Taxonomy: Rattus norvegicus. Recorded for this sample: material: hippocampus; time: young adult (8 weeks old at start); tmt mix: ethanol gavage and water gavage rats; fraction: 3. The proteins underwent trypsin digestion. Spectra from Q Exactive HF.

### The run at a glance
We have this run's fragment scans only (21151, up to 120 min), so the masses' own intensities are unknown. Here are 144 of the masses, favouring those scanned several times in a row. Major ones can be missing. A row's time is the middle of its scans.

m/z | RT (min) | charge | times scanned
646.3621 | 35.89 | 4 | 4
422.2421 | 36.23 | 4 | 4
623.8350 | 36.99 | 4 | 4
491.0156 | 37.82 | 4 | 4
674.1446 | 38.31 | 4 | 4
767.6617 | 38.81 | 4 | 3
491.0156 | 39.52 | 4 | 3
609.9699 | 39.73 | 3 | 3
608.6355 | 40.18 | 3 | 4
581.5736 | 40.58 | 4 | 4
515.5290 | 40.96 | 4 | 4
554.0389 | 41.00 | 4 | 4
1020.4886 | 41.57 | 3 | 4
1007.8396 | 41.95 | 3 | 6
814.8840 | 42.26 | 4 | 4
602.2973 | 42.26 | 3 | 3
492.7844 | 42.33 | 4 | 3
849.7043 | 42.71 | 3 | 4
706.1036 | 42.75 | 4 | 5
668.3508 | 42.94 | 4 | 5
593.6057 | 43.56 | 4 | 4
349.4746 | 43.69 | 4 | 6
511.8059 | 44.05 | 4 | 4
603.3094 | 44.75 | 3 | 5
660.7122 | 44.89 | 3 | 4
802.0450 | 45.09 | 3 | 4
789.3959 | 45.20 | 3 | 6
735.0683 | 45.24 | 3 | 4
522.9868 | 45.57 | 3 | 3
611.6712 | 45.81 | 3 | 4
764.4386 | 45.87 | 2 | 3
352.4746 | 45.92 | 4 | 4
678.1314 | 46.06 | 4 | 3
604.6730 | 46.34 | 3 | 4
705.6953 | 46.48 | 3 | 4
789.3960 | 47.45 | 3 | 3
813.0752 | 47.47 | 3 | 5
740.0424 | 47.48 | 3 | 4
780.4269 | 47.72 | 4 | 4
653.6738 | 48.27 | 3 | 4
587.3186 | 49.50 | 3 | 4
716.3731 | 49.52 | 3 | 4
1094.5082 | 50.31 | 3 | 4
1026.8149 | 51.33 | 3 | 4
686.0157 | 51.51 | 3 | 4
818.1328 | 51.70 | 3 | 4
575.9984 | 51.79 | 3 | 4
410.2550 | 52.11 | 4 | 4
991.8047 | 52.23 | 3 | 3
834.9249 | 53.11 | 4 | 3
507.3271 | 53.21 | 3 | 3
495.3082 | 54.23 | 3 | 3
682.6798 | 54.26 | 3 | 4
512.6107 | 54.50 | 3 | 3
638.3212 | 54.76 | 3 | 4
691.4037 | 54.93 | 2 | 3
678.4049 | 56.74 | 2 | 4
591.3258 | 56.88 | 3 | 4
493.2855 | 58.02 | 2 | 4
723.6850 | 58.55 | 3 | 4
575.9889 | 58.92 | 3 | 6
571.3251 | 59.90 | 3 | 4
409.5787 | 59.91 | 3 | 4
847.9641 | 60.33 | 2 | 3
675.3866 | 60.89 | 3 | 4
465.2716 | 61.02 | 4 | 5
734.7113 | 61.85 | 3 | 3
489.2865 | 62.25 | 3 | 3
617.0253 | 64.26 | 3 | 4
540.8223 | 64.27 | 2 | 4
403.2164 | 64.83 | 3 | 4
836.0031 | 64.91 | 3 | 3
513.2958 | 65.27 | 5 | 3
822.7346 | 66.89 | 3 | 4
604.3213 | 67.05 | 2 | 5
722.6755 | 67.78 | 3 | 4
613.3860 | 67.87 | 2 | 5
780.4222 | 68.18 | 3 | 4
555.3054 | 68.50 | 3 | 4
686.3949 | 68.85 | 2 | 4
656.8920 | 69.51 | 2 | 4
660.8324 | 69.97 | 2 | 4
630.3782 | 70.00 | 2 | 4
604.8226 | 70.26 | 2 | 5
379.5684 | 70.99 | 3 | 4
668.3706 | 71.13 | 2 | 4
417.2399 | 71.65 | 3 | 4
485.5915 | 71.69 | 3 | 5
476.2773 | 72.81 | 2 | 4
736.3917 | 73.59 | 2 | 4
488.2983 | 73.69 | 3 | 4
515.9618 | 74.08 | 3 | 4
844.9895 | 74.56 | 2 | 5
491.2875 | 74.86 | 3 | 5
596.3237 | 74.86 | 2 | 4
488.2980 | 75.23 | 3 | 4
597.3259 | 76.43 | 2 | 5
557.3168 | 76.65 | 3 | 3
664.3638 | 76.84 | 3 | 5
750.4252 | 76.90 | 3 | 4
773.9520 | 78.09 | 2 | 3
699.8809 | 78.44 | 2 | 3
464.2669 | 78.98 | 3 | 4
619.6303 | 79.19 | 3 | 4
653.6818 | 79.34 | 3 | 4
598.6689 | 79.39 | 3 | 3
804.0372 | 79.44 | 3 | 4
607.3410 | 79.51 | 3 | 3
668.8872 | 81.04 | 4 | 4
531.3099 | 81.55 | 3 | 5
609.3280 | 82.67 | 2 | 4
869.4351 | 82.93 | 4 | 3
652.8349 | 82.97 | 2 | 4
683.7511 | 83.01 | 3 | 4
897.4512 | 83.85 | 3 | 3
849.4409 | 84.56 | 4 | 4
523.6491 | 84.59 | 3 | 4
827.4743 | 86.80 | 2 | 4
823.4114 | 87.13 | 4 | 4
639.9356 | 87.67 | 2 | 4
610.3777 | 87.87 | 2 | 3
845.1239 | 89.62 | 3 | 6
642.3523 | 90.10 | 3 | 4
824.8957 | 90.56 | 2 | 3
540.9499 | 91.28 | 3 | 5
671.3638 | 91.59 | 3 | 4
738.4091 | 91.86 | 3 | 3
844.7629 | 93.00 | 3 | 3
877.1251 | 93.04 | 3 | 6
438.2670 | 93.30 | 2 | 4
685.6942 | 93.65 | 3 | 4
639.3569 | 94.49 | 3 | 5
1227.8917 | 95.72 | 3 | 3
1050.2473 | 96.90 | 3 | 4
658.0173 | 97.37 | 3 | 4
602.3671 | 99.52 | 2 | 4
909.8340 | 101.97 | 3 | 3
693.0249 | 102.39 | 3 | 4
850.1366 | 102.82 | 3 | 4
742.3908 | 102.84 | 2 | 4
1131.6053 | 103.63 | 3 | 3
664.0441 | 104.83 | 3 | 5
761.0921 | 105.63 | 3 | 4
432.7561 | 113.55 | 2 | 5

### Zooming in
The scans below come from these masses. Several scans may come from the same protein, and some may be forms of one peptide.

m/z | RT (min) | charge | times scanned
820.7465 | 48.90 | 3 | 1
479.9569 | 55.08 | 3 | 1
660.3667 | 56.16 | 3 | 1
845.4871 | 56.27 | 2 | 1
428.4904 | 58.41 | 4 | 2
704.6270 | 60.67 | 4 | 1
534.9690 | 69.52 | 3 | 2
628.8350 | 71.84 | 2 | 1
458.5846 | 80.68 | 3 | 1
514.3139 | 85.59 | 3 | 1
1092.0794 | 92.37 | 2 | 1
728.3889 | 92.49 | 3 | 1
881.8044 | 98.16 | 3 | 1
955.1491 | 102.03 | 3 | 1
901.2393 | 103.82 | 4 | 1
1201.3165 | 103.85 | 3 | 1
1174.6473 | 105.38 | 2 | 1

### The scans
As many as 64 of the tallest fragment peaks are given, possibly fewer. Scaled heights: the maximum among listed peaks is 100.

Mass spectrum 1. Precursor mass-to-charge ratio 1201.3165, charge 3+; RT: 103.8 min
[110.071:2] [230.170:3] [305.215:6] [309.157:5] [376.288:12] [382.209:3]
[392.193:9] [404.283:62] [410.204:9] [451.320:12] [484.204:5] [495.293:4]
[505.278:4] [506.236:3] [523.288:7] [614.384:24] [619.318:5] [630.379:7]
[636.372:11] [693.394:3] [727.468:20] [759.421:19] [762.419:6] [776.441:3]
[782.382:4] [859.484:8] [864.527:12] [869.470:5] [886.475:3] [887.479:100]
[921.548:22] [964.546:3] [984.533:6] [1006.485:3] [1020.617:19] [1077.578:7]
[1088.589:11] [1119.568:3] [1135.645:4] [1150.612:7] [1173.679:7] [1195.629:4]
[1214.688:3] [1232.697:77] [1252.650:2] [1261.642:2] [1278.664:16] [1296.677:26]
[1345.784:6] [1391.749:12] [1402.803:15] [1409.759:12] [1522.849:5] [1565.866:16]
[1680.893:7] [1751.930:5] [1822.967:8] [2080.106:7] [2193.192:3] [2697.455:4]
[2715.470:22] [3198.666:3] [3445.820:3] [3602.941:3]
Candidates, best first: {"[TMTpro]-VPEEQPPNTLIGSLAADYGLPDVGHLYK[TMTpro]": "99%"}
Assignments:
mz,ion
110.071,imm. H
305.215,cleaved tag
309.157,int(PPN)
376.288,a1
404.283,b1
410.204,int(PPNT)
451.320,y1
484.204,int(PEEQ)
506.236,int(PDVGH)
523.288,int(PPNTL)
614.384,y2
619.318,int(PDVGHL)
630.379,b3
636.372,int(PPNTLI)
693.394,y10-NH3++
727.468,y3
759.421,b4
859.484,a5
864.527,y4
869.470,b5-H2O
887.479,b5
921.548,y5
984.533,b6
1020.617,y6
1088.589,y18-NH3++
1135.645,y7
1195.629,b8
1214.688,y8-H2O
1232.697,y8
1278.664,b9-H2O
1296.677,b9
1345.784,y9
1391.749,b10-H2O
1402.803,y10
1409.759,b10
1522.849,b11
1565.866,y11
1680.893,y12
1751.930,y13
1822.967,y14
2080.106,y17
2193.192,y18
2697.455,y23-H2O
2715.470,y23
3198.666,y27

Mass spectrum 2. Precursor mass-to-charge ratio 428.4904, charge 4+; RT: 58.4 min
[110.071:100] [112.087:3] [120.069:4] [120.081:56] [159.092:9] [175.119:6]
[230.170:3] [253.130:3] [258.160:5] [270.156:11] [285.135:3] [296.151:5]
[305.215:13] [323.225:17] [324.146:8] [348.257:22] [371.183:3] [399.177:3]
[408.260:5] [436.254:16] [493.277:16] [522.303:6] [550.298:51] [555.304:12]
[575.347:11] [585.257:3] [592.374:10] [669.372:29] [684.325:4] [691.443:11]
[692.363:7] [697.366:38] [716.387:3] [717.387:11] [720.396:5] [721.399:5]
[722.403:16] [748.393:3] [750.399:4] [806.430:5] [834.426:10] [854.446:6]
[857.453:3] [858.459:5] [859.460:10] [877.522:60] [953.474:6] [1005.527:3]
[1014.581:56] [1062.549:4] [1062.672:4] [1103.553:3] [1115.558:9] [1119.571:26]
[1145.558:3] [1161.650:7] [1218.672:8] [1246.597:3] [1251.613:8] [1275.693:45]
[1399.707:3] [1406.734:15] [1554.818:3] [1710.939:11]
Candidates, best first: unassigned

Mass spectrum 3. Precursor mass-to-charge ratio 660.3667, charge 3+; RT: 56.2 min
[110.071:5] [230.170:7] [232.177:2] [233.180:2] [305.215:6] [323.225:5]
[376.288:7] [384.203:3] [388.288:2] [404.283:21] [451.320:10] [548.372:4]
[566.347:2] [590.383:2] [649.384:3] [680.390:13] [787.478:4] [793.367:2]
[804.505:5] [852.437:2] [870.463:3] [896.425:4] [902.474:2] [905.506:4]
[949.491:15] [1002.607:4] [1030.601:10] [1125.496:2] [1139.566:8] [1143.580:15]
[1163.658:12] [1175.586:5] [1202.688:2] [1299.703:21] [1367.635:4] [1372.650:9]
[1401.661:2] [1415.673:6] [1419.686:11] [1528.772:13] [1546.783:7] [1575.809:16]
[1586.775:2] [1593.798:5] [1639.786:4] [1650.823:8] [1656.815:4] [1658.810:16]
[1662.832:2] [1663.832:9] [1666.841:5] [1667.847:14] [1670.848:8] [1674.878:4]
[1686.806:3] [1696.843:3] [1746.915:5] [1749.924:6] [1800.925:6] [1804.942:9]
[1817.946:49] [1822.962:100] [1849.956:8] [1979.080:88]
Candidates, best first: {"[TMTpro]-VPFRPEPGDGGDK[TMTpro]": "99%"}
Assignments:
mz,ion
305.215,cleaved tag
376.288,a1
404.283,b1
451.320,y1
566.347,y2
680.390,y4
787.478,b4-NH3
804.505,b4
852.437,y6
949.491,y7
1002.607,a6
1030.601,b6
1175.586,y9
1299.703,b9
1528.772,b12
1575.809,y12
1979.080,parent

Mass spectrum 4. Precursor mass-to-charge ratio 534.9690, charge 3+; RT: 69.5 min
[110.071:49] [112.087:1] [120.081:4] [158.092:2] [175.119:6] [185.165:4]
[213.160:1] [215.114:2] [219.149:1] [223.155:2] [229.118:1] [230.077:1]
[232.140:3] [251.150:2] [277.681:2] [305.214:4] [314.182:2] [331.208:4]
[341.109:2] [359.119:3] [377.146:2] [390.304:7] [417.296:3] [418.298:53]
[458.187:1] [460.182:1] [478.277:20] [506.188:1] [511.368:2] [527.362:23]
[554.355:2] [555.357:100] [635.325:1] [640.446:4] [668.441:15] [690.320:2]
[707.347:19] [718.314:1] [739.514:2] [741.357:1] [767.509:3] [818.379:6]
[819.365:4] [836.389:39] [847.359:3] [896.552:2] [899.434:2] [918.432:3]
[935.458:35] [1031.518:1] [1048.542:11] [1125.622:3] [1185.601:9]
Candidates, best first: {"[TMTpro]-LHLVENDFVGR": "99%"}
Assignments:
mz,ion
110.071,imm. H
112.087,imm. R-NH3
120.081,imm. F
158.092,y1-NH3
175.119,y1
185.165,int(LV-CO)
213.160,int(LV)
215.114,y2-NH3
223.155,int(HL-CO)
229.118,int(VE)
230.077,int(ND)
232.140,y2
251.150,int(HL)
305.214,cleaved tag
314.182,y3-NH3
331.208,y3
341.109,int(END-H2O)
359.119,int(END)
377.146,int(NDF)
390.304,a1
418.298,b1
458.187,int(VEND)
478.277,y4
506.188,int(ENDF)
527.362,a2
555.357,b2
640.446,a3
668.441,b3
690.320,y6-NH3
707.347,y6
739.514,a4
767.509,b4
818.379,y7-H2O
819.365,y7-NH3
836.389,y7
896.552,b5
918.432,y8-NH3
935.458,y8
1031.518,y9-NH3
1048.542,y9
1125.622,b7
1185.601,y10

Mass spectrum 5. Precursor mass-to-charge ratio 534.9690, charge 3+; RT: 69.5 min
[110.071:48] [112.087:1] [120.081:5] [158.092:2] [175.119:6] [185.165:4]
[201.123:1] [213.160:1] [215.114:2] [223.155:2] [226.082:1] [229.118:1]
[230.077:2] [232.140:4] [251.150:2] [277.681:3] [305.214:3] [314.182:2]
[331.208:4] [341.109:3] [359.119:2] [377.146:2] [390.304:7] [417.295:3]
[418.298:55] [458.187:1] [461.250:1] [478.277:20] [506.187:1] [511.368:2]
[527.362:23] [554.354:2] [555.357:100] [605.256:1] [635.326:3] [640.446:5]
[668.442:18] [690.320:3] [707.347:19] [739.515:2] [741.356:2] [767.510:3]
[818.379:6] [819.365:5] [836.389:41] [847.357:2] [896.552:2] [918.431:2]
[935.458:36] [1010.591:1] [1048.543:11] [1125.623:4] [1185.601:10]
The same precursor as scan 4 and at about the same time. Shared peaks include that scan's y2, y3, y4, y6, y7, y8, y9 and y10.
Candidates, best first: {"[TMTpro]-LHLVENDFVGR": "99%"}
Assignments:
mz,ion
110.071,imm. H
112.087,imm. R-NH3
120.081,imm. F
158.092,y1-NH3
175.119,y1
185.165,int(LV-CO)
201.123,int(VE-CO)
213.160,int(LV)
215.114,y2-NH3
223.155,int(HL-CO)
229.118,int(VE)
230.077,int(ND)
232.140,y2
251.150,int(HL)
305.214,cleaved tag
314.182,y3-NH3
331.208,y3
341.109,int(END-H2O)
359.119,int(END)
377.146,int(NDF)
390.304,a1
418.298,b1
458.187,int(VEND)
461.250,y4-NH3
478.277,y4
506.187,int(ENDF)
527.362,a2
555.357,b2
640.446,a3
668.442,b3
690.320,y6-NH3
707.347,y6
739.515,a4
767.510,b4
818.379,y7-H2O
819.365,y7-NH3
836.389,y7
896.552,b5
918.431,y8-NH3
935.458,y8
1010.591,b6
1048.543,y9
1125.623,b7
1185.601,y10

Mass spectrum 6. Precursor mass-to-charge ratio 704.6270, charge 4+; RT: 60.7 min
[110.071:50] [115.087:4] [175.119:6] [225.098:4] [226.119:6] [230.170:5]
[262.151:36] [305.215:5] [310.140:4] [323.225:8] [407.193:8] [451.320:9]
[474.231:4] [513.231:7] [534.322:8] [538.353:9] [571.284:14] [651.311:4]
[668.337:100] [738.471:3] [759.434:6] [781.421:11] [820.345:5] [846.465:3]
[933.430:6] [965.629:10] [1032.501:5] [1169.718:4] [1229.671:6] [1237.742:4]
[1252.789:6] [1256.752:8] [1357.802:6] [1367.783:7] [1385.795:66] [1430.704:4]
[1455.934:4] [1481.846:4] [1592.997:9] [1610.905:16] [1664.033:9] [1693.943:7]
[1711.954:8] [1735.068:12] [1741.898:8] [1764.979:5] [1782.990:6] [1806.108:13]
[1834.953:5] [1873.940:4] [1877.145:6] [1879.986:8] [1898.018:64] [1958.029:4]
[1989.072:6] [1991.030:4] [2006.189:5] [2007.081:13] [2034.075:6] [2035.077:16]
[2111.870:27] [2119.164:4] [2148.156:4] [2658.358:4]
Candidates, best first: {"[TMTpro]-LK[TMTpro]DFGSEPQTADHLPPPDSR": "99%"}
Assignments:
mz,ion
110.071,imm. H
175.119,y1
226.119,int(PQ)
262.151,y2
305.215,cleaved tag
310.140,int(PPD)
407.193,int(PPPD)
474.231,y4
513.231,int(PQTAD)
571.284,y5
651.311,y6-NH3
668.337,y6
781.421,y7
965.629,b3
1169.718,b5
1256.752,b6
1357.802,a7
1367.783,b7-H2O
1385.795,b7
1430.704,y13
1610.905,b9
1693.943,b10-H2O
1711.954,b10
1764.979,b11-H2O
1782.990,b11
1898.018,b12
2007.081,a13
2035.077,b13
2148.156,b14

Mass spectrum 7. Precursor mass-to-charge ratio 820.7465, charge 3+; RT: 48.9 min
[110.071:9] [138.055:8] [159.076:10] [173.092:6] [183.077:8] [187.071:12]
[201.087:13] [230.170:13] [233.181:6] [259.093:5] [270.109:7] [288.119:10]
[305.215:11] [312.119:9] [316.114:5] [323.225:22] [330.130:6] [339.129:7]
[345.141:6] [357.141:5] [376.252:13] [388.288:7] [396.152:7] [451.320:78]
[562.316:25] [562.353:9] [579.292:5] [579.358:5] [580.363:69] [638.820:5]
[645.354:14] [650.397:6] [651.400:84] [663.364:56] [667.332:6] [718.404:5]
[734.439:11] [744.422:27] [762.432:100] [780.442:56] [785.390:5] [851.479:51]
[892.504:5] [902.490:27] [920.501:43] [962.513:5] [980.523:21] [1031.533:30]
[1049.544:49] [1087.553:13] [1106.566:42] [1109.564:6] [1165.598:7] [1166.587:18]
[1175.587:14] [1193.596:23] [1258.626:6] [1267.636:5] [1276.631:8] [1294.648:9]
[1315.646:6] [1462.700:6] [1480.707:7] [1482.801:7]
Candidates, best first: {"[TMTpro]-AGETVGTEGSTGEEAEAEK[TMTpro]": "99%"}
Assignments:
mz,ion
159.076,int(GT)
173.092,int(EA-CO)
183.077,int(EA-H2O)
187.071,int(GE)
201.087,int(EA)
259.093,int(EE)
270.109,int(GET-H2O)
288.119,int(GET)
305.215,cleaved tag
312.119,int(EEA-H2O)
316.114,int(GEE)
330.130,int(EEA)
345.141,int(GTEG)
376.252,b1
451.320,y1
562.316,b3
562.353,y2-H2O
580.363,y2
645.354,b4-H2O
651.400,y3
663.364,b4
734.439,a5
744.422,b5-H2O
762.432,b5
780.442,y4
851.479,y5
892.504,a7
902.490,b7-H2O
920.501,b7
962.513,y6-H2O
980.523,y6
1031.533,b8-H2O
1049.544,b8
1106.566,b9
1109.564,y7
1165.598,a10
1166.587,y8
1175.587,b10-H2O
1193.596,b10
1267.636,y9
1276.631,b11-H2O
1294.648,b11
1462.700,b13-H2O
1480.707,b13

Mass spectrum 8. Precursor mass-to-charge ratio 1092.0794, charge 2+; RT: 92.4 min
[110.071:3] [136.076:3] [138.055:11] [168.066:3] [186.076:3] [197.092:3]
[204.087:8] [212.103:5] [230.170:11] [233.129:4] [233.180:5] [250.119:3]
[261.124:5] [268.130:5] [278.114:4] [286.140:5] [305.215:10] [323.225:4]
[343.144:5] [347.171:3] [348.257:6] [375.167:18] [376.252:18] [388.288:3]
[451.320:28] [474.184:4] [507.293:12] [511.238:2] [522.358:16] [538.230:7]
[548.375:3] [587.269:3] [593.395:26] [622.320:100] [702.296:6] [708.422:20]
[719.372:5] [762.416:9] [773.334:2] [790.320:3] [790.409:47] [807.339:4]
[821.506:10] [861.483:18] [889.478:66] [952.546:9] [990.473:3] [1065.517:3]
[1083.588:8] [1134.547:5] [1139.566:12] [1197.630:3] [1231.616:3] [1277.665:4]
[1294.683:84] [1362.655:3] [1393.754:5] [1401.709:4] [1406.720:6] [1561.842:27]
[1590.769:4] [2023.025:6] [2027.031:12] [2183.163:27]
Candidates, best first: {"[TMTpro]-AMDPAVPNMMIDAAK[TMTpro]": "99%"}
Assignments:
mz,ion
212.103,int(PN)
305.215,cleaved tag
343.144,int(PNM)
348.257,a1
376.252,b1
451.320,y1
474.184,int(PNMM)
507.293,b2
522.358,y2
587.269,int(PNMMI)
593.395,y3
622.320,b3
702.296,int(PNMMID)
708.422,y4
719.372,b4
762.416,a5
790.409,b5
821.506,y5
861.483,a6
889.478,b6
952.546,y6
1083.588,y7
1197.630,y8
1231.616,b9
1277.665,y9-NH3
1294.683,y9
1362.655,b10
1393.754,y10
1561.842,y12
1590.769,b12
2183.163,parent

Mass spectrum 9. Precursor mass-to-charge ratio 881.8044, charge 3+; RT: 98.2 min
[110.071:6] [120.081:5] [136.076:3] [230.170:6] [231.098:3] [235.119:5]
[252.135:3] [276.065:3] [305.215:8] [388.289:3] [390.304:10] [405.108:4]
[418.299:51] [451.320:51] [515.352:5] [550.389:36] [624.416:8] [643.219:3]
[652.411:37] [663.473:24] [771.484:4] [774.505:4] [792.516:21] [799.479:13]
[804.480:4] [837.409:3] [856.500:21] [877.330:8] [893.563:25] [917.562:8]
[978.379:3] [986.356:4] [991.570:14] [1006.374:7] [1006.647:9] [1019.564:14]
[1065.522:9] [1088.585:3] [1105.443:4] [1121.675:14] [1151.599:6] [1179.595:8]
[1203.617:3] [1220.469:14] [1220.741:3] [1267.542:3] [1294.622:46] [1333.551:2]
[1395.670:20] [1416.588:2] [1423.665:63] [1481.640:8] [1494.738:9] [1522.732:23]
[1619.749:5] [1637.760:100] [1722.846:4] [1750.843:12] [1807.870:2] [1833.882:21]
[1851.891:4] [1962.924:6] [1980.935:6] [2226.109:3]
Candidates, best first: {"[TMTpro]-IPHFGYC[Carbamidomethyl]DEVDLTELVK[TMTpro]": "99%"}
Assignments:
mz,ion
110.071,imm. H
120.081,imm. F
136.076,imm. Y
231.098,int(TE)
235.119,int(PH)
276.065,int(C[Carbamidomethyl]D)
305.215,cleaved tag
390.304,a1
405.108,int(C[Carbamidomethyl]DE)
418.299,b1
451.320,y1
515.352,b2
550.389,y2
624.416,a3
652.411,b3
663.473,y3
771.484,a4
774.505,y4-H2O
792.516,y4
799.479,b4
856.500,b5
893.563,y5
991.570,a6
1006.647,y6
1019.564,b6
1121.675,y7
1151.599,a7
1179.595,b7
1220.741,y8
1294.622,b8
1395.670,a9
1423.665,b9
1494.738,a10
1522.732,b10
1619.749,b11-H2O
1637.760,b11
1722.846,a12
1750.843,b12
1833.882,b13-H2O
1851.891,b13
1962.924,b14-H2O
1980.935,b14
2226.109,y16

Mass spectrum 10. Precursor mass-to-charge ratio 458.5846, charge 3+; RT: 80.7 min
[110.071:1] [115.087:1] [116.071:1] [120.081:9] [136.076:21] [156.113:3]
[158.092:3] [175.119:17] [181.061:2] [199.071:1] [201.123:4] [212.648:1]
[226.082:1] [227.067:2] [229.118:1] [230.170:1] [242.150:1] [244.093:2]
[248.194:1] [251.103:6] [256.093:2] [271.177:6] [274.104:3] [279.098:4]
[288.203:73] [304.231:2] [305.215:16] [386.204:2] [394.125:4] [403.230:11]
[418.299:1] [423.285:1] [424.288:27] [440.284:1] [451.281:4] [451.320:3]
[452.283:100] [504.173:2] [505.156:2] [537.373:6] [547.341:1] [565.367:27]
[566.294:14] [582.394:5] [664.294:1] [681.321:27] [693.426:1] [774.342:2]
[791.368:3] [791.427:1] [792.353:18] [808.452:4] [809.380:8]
Candidates, best first: {"[TMTpro]-FLQDYDIR": "99%"}
Assignments:
mz,ion
120.081,imm. F
136.076,imm. Y
158.092,y1-NH3
175.119,y1
201.123,int(DI-CO)
229.118,int(DI)
242.150,int(LQ)
244.093,int(QD)
251.103,int(DY-CO)
271.177,y2-NH3
279.098,int(DY)
288.203,y2
305.215,cleaved tag
386.204,y3-NH3
394.125,int(DYD)
403.230,y3
424.288,a1
452.283,b1
537.373,a2
565.367,b2
566.294,y4
664.294,y5-NH3
681.321,y5
693.426,b3
791.368,y6-H2O
791.427,b4-NH3
792.353,y6-NH3
808.452,b4
809.380,y6

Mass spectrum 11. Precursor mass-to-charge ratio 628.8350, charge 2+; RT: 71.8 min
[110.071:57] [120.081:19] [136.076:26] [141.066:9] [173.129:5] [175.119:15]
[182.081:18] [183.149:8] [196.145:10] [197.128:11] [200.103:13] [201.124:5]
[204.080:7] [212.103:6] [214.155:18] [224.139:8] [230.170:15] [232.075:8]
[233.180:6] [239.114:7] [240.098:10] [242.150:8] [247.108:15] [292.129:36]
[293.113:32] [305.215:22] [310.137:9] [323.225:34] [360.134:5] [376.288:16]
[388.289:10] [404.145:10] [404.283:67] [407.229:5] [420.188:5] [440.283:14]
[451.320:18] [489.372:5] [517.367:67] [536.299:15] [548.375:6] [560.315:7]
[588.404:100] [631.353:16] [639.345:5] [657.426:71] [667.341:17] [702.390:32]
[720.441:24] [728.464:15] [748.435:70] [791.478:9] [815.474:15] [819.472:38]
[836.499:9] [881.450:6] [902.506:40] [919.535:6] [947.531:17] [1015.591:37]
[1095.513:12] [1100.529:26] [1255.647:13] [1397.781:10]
Candidates, best first: {"[TMTpro]-VIAC[Carbamidomethyl]AQQY": "99%"}
Assignments:
mz,ion
136.076,imm. Y
182.081,y1
292.129,y2-H2O
293.113,y2-NH3
305.215,cleaved tag
310.137,y2
360.134,int(C[Carbamidomethyl]AQ)
376.288,a1
404.283,b1
420.188,y3-H2O
489.372,a2
517.367,b2
588.404,b3
720.441,a4
748.435,b4
791.478,a5
819.472,b5
919.535,a6
947.531,b6

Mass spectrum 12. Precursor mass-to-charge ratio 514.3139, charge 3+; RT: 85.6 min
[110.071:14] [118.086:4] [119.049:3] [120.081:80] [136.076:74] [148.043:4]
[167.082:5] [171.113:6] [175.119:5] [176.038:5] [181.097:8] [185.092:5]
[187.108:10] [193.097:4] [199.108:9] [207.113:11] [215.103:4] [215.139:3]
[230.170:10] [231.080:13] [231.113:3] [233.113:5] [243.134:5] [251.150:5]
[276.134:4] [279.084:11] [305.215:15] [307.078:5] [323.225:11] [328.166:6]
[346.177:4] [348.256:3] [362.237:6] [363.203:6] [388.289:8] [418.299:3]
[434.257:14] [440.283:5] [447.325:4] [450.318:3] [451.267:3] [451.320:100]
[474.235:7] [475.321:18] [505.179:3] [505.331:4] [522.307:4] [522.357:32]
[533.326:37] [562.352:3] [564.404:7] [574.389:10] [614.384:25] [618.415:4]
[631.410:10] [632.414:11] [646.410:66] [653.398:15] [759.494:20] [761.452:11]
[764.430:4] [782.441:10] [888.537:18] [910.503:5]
Candidates, best first: {"[TMTpro]-EVLIEMAK[TMTpro]": "99%"}
Assignments:
mz,ion
305.215,cleaved tag
434.257,b1
451.320,y1
505.331,a2
522.357,y2
533.326,b2
618.415,a3
646.410,b3
653.398,y3
759.494,b4
764.430,y4-H2O
782.441,y4
888.537,b5

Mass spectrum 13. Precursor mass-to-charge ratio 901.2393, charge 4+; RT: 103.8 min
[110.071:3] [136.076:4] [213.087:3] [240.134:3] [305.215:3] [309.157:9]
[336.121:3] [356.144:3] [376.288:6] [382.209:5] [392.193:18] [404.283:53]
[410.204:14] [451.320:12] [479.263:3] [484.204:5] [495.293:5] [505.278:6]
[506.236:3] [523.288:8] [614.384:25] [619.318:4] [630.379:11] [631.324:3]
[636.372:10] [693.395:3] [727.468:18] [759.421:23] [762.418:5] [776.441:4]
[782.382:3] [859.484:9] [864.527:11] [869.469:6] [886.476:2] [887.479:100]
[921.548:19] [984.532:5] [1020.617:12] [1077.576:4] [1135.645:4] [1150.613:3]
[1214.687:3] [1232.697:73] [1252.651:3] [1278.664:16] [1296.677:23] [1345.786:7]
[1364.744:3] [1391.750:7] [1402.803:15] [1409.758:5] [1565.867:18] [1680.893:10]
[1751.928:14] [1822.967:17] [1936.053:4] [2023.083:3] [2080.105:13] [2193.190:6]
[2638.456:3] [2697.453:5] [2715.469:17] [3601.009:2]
The same neutral mass as scan 1, at another charge and at about the same time. Shared peaks include scan 1's y10, y11, y12, y13, y14, y17, y18 and y23.
Candidates, best first: {"[TMTpro]-VPEEQPPNTLIGSLAADYGLPDVGHLYK[TMTpro]": "99%"}
Assignments:
mz,ion
110.071,imm. H
136.076,imm. Y
213.087,int(PD)
305.215,cleaved tag
309.157,int(PPN)
336.121,int(DYG)
356.144,int(PEE)
376.288,a1
404.283,b1
410.204,int(PPNT)
451.320,y1
484.204,int(PEEQ)
506.236,int(PDVGH)
523.288,int(PPNTL)
614.384,y2
619.318,int(PDVGHL)
630.379,b3
636.372,int(PPNTLI)
693.395,y10-NH3++
727.468,y3
759.421,b4
859.484,a5
864.527,y4
869.469,b5-H2O
887.479,b5
921.548,y5
984.532,b6
1020.617,y6
1135.645,y7
1214.687,y8-H2O
1232.697,y8
1278.664,b9-H2O
1296.677,b9
1345.786,y9
1391.750,b10-H2O
1402.803,y10
1409.758,b10
1565.867,y11
1680.893,y12
1751.928,y13
1822.967,y14
1936.053,y15
2023.083,y16
2080.105,y17
2193.190,y18
2697.453,y23-H2O
2715.469,y23

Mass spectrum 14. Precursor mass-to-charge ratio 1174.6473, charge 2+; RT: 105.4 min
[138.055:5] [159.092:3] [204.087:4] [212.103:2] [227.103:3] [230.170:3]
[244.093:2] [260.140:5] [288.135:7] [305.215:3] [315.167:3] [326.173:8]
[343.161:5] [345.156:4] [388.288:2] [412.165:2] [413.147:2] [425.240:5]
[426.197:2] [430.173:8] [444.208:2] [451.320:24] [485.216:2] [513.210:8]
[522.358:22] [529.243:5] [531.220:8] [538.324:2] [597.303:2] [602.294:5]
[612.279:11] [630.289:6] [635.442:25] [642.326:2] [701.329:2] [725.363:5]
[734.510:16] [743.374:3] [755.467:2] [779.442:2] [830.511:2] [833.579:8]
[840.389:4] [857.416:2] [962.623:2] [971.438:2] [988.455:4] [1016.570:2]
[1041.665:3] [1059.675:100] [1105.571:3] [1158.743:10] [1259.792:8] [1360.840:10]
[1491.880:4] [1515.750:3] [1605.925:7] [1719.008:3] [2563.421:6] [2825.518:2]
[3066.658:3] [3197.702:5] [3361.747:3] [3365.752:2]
Candidates, best first: {"TWGADVINMTTVPEVVLAK[TMTpro]": "99%"}
Assignments:
mz,ion
159.092,imm. W
227.103,int(PE)
244.093,int(GAD)
260.140,a2
288.135,b2
305.215,cleaved tag
326.173,int(VPE)
343.161,int(GADV)
345.156,b3
425.240,int(VPEV)
430.173,int(WGAD)
451.320,y1
513.210,b5-H2O
522.358,y2
531.220,b5
538.324,int(PEVVL)
602.294,a6
612.279,b6-H2O
630.289,b6
635.442,y3
725.363,b7-H2O
734.510,y4
743.374,b7
833.579,y5
840.389,b8-NH3
857.416,b8
962.623,y6
971.438,b9-NH3
988.455,b9
1041.665,y7-H2O
1059.675,y7
1158.743,y8
1259.792,y9
1360.840,y10
1491.880,y11
1605.925,y12
1719.008,y13

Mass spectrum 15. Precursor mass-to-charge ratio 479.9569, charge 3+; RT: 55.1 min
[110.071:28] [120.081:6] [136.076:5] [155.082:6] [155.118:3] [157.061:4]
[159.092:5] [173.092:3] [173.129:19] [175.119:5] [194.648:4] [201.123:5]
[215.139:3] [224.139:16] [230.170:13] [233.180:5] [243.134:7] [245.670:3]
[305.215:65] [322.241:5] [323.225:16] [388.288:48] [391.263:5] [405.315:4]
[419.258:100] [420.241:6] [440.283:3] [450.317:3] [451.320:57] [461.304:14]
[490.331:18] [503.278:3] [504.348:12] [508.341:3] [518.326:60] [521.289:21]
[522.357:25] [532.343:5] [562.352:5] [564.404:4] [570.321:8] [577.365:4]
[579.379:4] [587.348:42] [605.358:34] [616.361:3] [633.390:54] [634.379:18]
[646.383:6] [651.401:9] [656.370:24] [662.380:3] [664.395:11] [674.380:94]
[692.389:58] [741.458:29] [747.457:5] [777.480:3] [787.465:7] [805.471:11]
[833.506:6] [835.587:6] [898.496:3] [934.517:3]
Candidates, best first: {"[TMTpro]-NVSSLE[Dehydrated]AK[TMTpro]": "55%", "[TMTpro]-NVSS[Dehydrated]LEAK[TMTpro]": "30%", "anything else": "15%"}
Assignments (top candidate):
mz,ion
173.129,int(SL-CO)
201.123,int(SL)
305.215,cleaved tag
391.263,a1
419.258,b1
451.320,y1
490.331,a2
504.348,y2-H2O
518.326,b2
522.357,y2
577.365,a3
587.348,b3-H2O
605.358,b3
616.361,y3-NH3
633.390,y3
664.395,a4
674.380,b4-H2O
692.389,b4
777.480,a5
787.465,b5-H2O
805.471,b5
833.506,y5
898.496,b6-H2O

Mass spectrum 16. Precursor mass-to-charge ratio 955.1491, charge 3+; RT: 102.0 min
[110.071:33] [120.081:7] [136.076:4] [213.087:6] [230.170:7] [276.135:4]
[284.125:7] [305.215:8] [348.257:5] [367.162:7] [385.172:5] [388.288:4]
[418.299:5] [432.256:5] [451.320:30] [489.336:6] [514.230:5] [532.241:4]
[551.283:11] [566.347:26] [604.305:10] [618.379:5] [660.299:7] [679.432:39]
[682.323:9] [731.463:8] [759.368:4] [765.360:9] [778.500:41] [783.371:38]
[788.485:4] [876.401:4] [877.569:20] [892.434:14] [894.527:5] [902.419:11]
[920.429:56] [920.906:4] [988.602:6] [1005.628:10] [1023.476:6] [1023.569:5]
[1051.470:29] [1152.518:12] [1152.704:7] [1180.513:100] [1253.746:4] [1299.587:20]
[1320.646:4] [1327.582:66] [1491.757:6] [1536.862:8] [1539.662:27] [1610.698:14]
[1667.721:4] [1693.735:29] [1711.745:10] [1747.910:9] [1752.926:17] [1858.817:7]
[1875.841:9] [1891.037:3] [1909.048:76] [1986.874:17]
Candidates, best first: {"[TMTpro]-MDMTHMEFPDATFQVVLDK[TMTpro]": "99%"}
Assignments:
mz,ion
110.071,imm. H
120.081,imm. F
213.087,int(PD)
276.135,int(FQ)
284.125,int(PDA)
305.215,cleaved tag
385.172,int(PDAT)
451.320,y1
532.241,int(PDATF)
551.283,b2
566.347,y2
660.299,int(PDATFQ)
679.432,y3
682.323,b3
765.360,b4-H2O
778.500,y4
783.371,b4
877.569,y5
892.434,a5
902.419,b5-H2O
920.429,b5
920.906,b13-H2O++
988.602,y6-NH3
1005.628,y6
1023.476,a6
1051.470,b6
1152.518,a7
1152.704,y7
1180.513,b7
1253.746,y8
1299.587,a8
1327.582,b8
1536.862,y11
1539.662,b10
1610.698,b11
1693.735,b12-H2O
1711.745,b12
1858.817,b13
1986.874,b14

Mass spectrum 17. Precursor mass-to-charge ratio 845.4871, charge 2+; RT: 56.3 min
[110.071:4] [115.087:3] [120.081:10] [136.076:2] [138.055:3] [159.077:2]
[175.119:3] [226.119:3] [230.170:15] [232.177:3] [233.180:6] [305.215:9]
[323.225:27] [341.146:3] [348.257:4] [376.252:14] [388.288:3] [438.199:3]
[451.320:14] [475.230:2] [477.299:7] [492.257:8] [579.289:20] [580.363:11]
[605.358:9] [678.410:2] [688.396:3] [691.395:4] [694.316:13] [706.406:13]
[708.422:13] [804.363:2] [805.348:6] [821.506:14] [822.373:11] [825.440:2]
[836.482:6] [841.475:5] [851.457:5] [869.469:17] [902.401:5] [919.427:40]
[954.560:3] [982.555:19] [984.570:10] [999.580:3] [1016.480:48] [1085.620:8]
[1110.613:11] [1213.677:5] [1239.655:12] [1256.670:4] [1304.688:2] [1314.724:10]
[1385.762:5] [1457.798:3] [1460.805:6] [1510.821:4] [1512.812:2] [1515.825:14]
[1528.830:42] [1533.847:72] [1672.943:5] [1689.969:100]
Candidates, best first: {"[TMTpro]-ATQTYLQEK[TMTpro]": "99%"}
Assignments:
mz,ion
136.076,imm. Y
305.215,cleaved tag
348.257,a1
376.252,b1
451.320,y1
477.299,b2
580.363,y2
605.358,b3
678.410,a4
688.396,b4-H2O
691.395,y3-NH3
706.406,b4
708.422,y3
821.506,y4
836.482,parent-H2O++
841.475,a5
851.457,b5-H2O
869.469,b5
954.560,a6
982.555,b6
984.570,y5
1085.620,y6
1110.613,b7
1213.677,y7
1239.655,b8
1314.724,y8
1689.969,parent

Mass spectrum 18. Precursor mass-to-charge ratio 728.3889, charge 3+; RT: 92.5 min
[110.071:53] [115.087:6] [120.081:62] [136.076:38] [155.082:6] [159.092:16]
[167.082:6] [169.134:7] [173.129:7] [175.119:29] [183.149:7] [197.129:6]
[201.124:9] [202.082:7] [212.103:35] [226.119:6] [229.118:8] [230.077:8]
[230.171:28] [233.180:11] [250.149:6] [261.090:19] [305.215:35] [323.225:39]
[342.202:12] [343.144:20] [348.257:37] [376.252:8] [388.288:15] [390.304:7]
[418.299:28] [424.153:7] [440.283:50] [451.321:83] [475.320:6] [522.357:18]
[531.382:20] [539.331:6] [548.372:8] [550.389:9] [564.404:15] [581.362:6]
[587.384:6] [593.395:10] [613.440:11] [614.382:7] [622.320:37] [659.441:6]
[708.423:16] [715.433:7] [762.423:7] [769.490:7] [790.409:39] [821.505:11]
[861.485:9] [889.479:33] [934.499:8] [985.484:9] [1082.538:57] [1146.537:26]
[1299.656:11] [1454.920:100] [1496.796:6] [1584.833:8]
Same neutral mass as scan 8, in a different charge state and at about the same time. Recurring here: that scan's b3, b5, b6, y1, y2, y3, y4 and y5.
Candidates, best first: {"[TMTpro]-AMDPAVPNMMIDAAK[TMTpro]": "99%"}
Assignments:
mz,ion
305.215,cleaved tag
343.144,int(PNM)
348.257,a1
376.252,b1
451.321,y1
522.357,y2
593.395,y3
622.320,b3
708.423,y4
790.409,b5
821.505,y5
861.485,a6
889.479,b6

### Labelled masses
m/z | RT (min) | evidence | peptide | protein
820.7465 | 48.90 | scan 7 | [TMTpro]-AGETVGTEGSTGEEAEAEK[TMTpro] | Amph
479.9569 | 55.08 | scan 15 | [TMTpro]-NVSSLE[Dehydrated]AK[TMTpro] (site uncertain) | Amph
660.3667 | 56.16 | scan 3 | [TMTpro]-VPFRPEPGDGGDK[TMTpro] | Ylpm1
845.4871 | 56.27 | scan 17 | [TMTpro]-ATQTYLQEK[TMTpro] | Ylpm1
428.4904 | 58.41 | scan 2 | unassigned | -
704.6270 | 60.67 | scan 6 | [TMTpro]-LK[TMTpro]DFGSEPQTADHLPPPDSR | Ylpm1
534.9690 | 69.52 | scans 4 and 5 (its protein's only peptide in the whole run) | [TMTpro]-LHLVENDFVGR | Pkp2 (rests on one peptide)
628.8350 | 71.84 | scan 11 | [TMTpro]-VIAC[Carbamidomethyl]AQQY | Camsap2
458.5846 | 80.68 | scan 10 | [TMTpro]-FLQDYDIR | Camsap2
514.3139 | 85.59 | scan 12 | [TMTpro]-EVLIEMAK[TMTpro] | Mtap
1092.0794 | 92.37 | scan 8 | [TMTpro]-AMDPAVPNMMIDAAK[TMTpro] | Diaph1
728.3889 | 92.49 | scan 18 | [TMTpro]-AMDPAVPNMMIDAAK[TMTpro] | Diaph1
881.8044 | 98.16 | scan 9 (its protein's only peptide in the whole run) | [TMTpro]-IPHFGYC[Carbamidomethyl]DEVDLTELVK[TMTpro] | Dbt (rests on one peptide)
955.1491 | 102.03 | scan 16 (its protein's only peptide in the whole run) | [TMTpro]-MDMTHMEFPDATFQVVLDK[TMTpro] | Mettl13 (rests on one peptide)
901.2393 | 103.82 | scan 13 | [TMTpro]-VPEEQPPNTLIGSLAADYGLPDVGHLYK[TMTpro] | Pcdh1
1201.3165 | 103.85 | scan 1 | [TMTpro]-VPEEQPPNTLIGSLAADYGLPDVGHLYK[TMTpro] | Pcdh1
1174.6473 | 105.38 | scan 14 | TWGADVINMTTVPEVVLAK[TMTpro] | Mtap

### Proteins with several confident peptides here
- Scans 3, 6 and 17: 3 peptides of YLP motif-containing protein 1 (Ylpm1, A0A0G2JYQ3). These scans cover residues 490-498, 1150-1162 and 1456-1475 of its 2131 residues.
- Scans 7 and 15: 2 peptides of Amphiphysin (Amph, O08838). These scans cover residues 208-215 and 468-486 of its 683 residues.
- Scans 10 and 11: 2 peptides of Calmodulin-regulated spectrin-associated protein 2 (Camsap2, D4AEC2). These scans cover residues 157-164 and 640-647 of its 1470 residues.
- Scans 12 and 14: 2 peptides of S-methyl-5'-thioadenosine phosphorylase (Mtap, A0A0G2K583). These scans cover residues 150-157 and 188-206 of its 283 residues.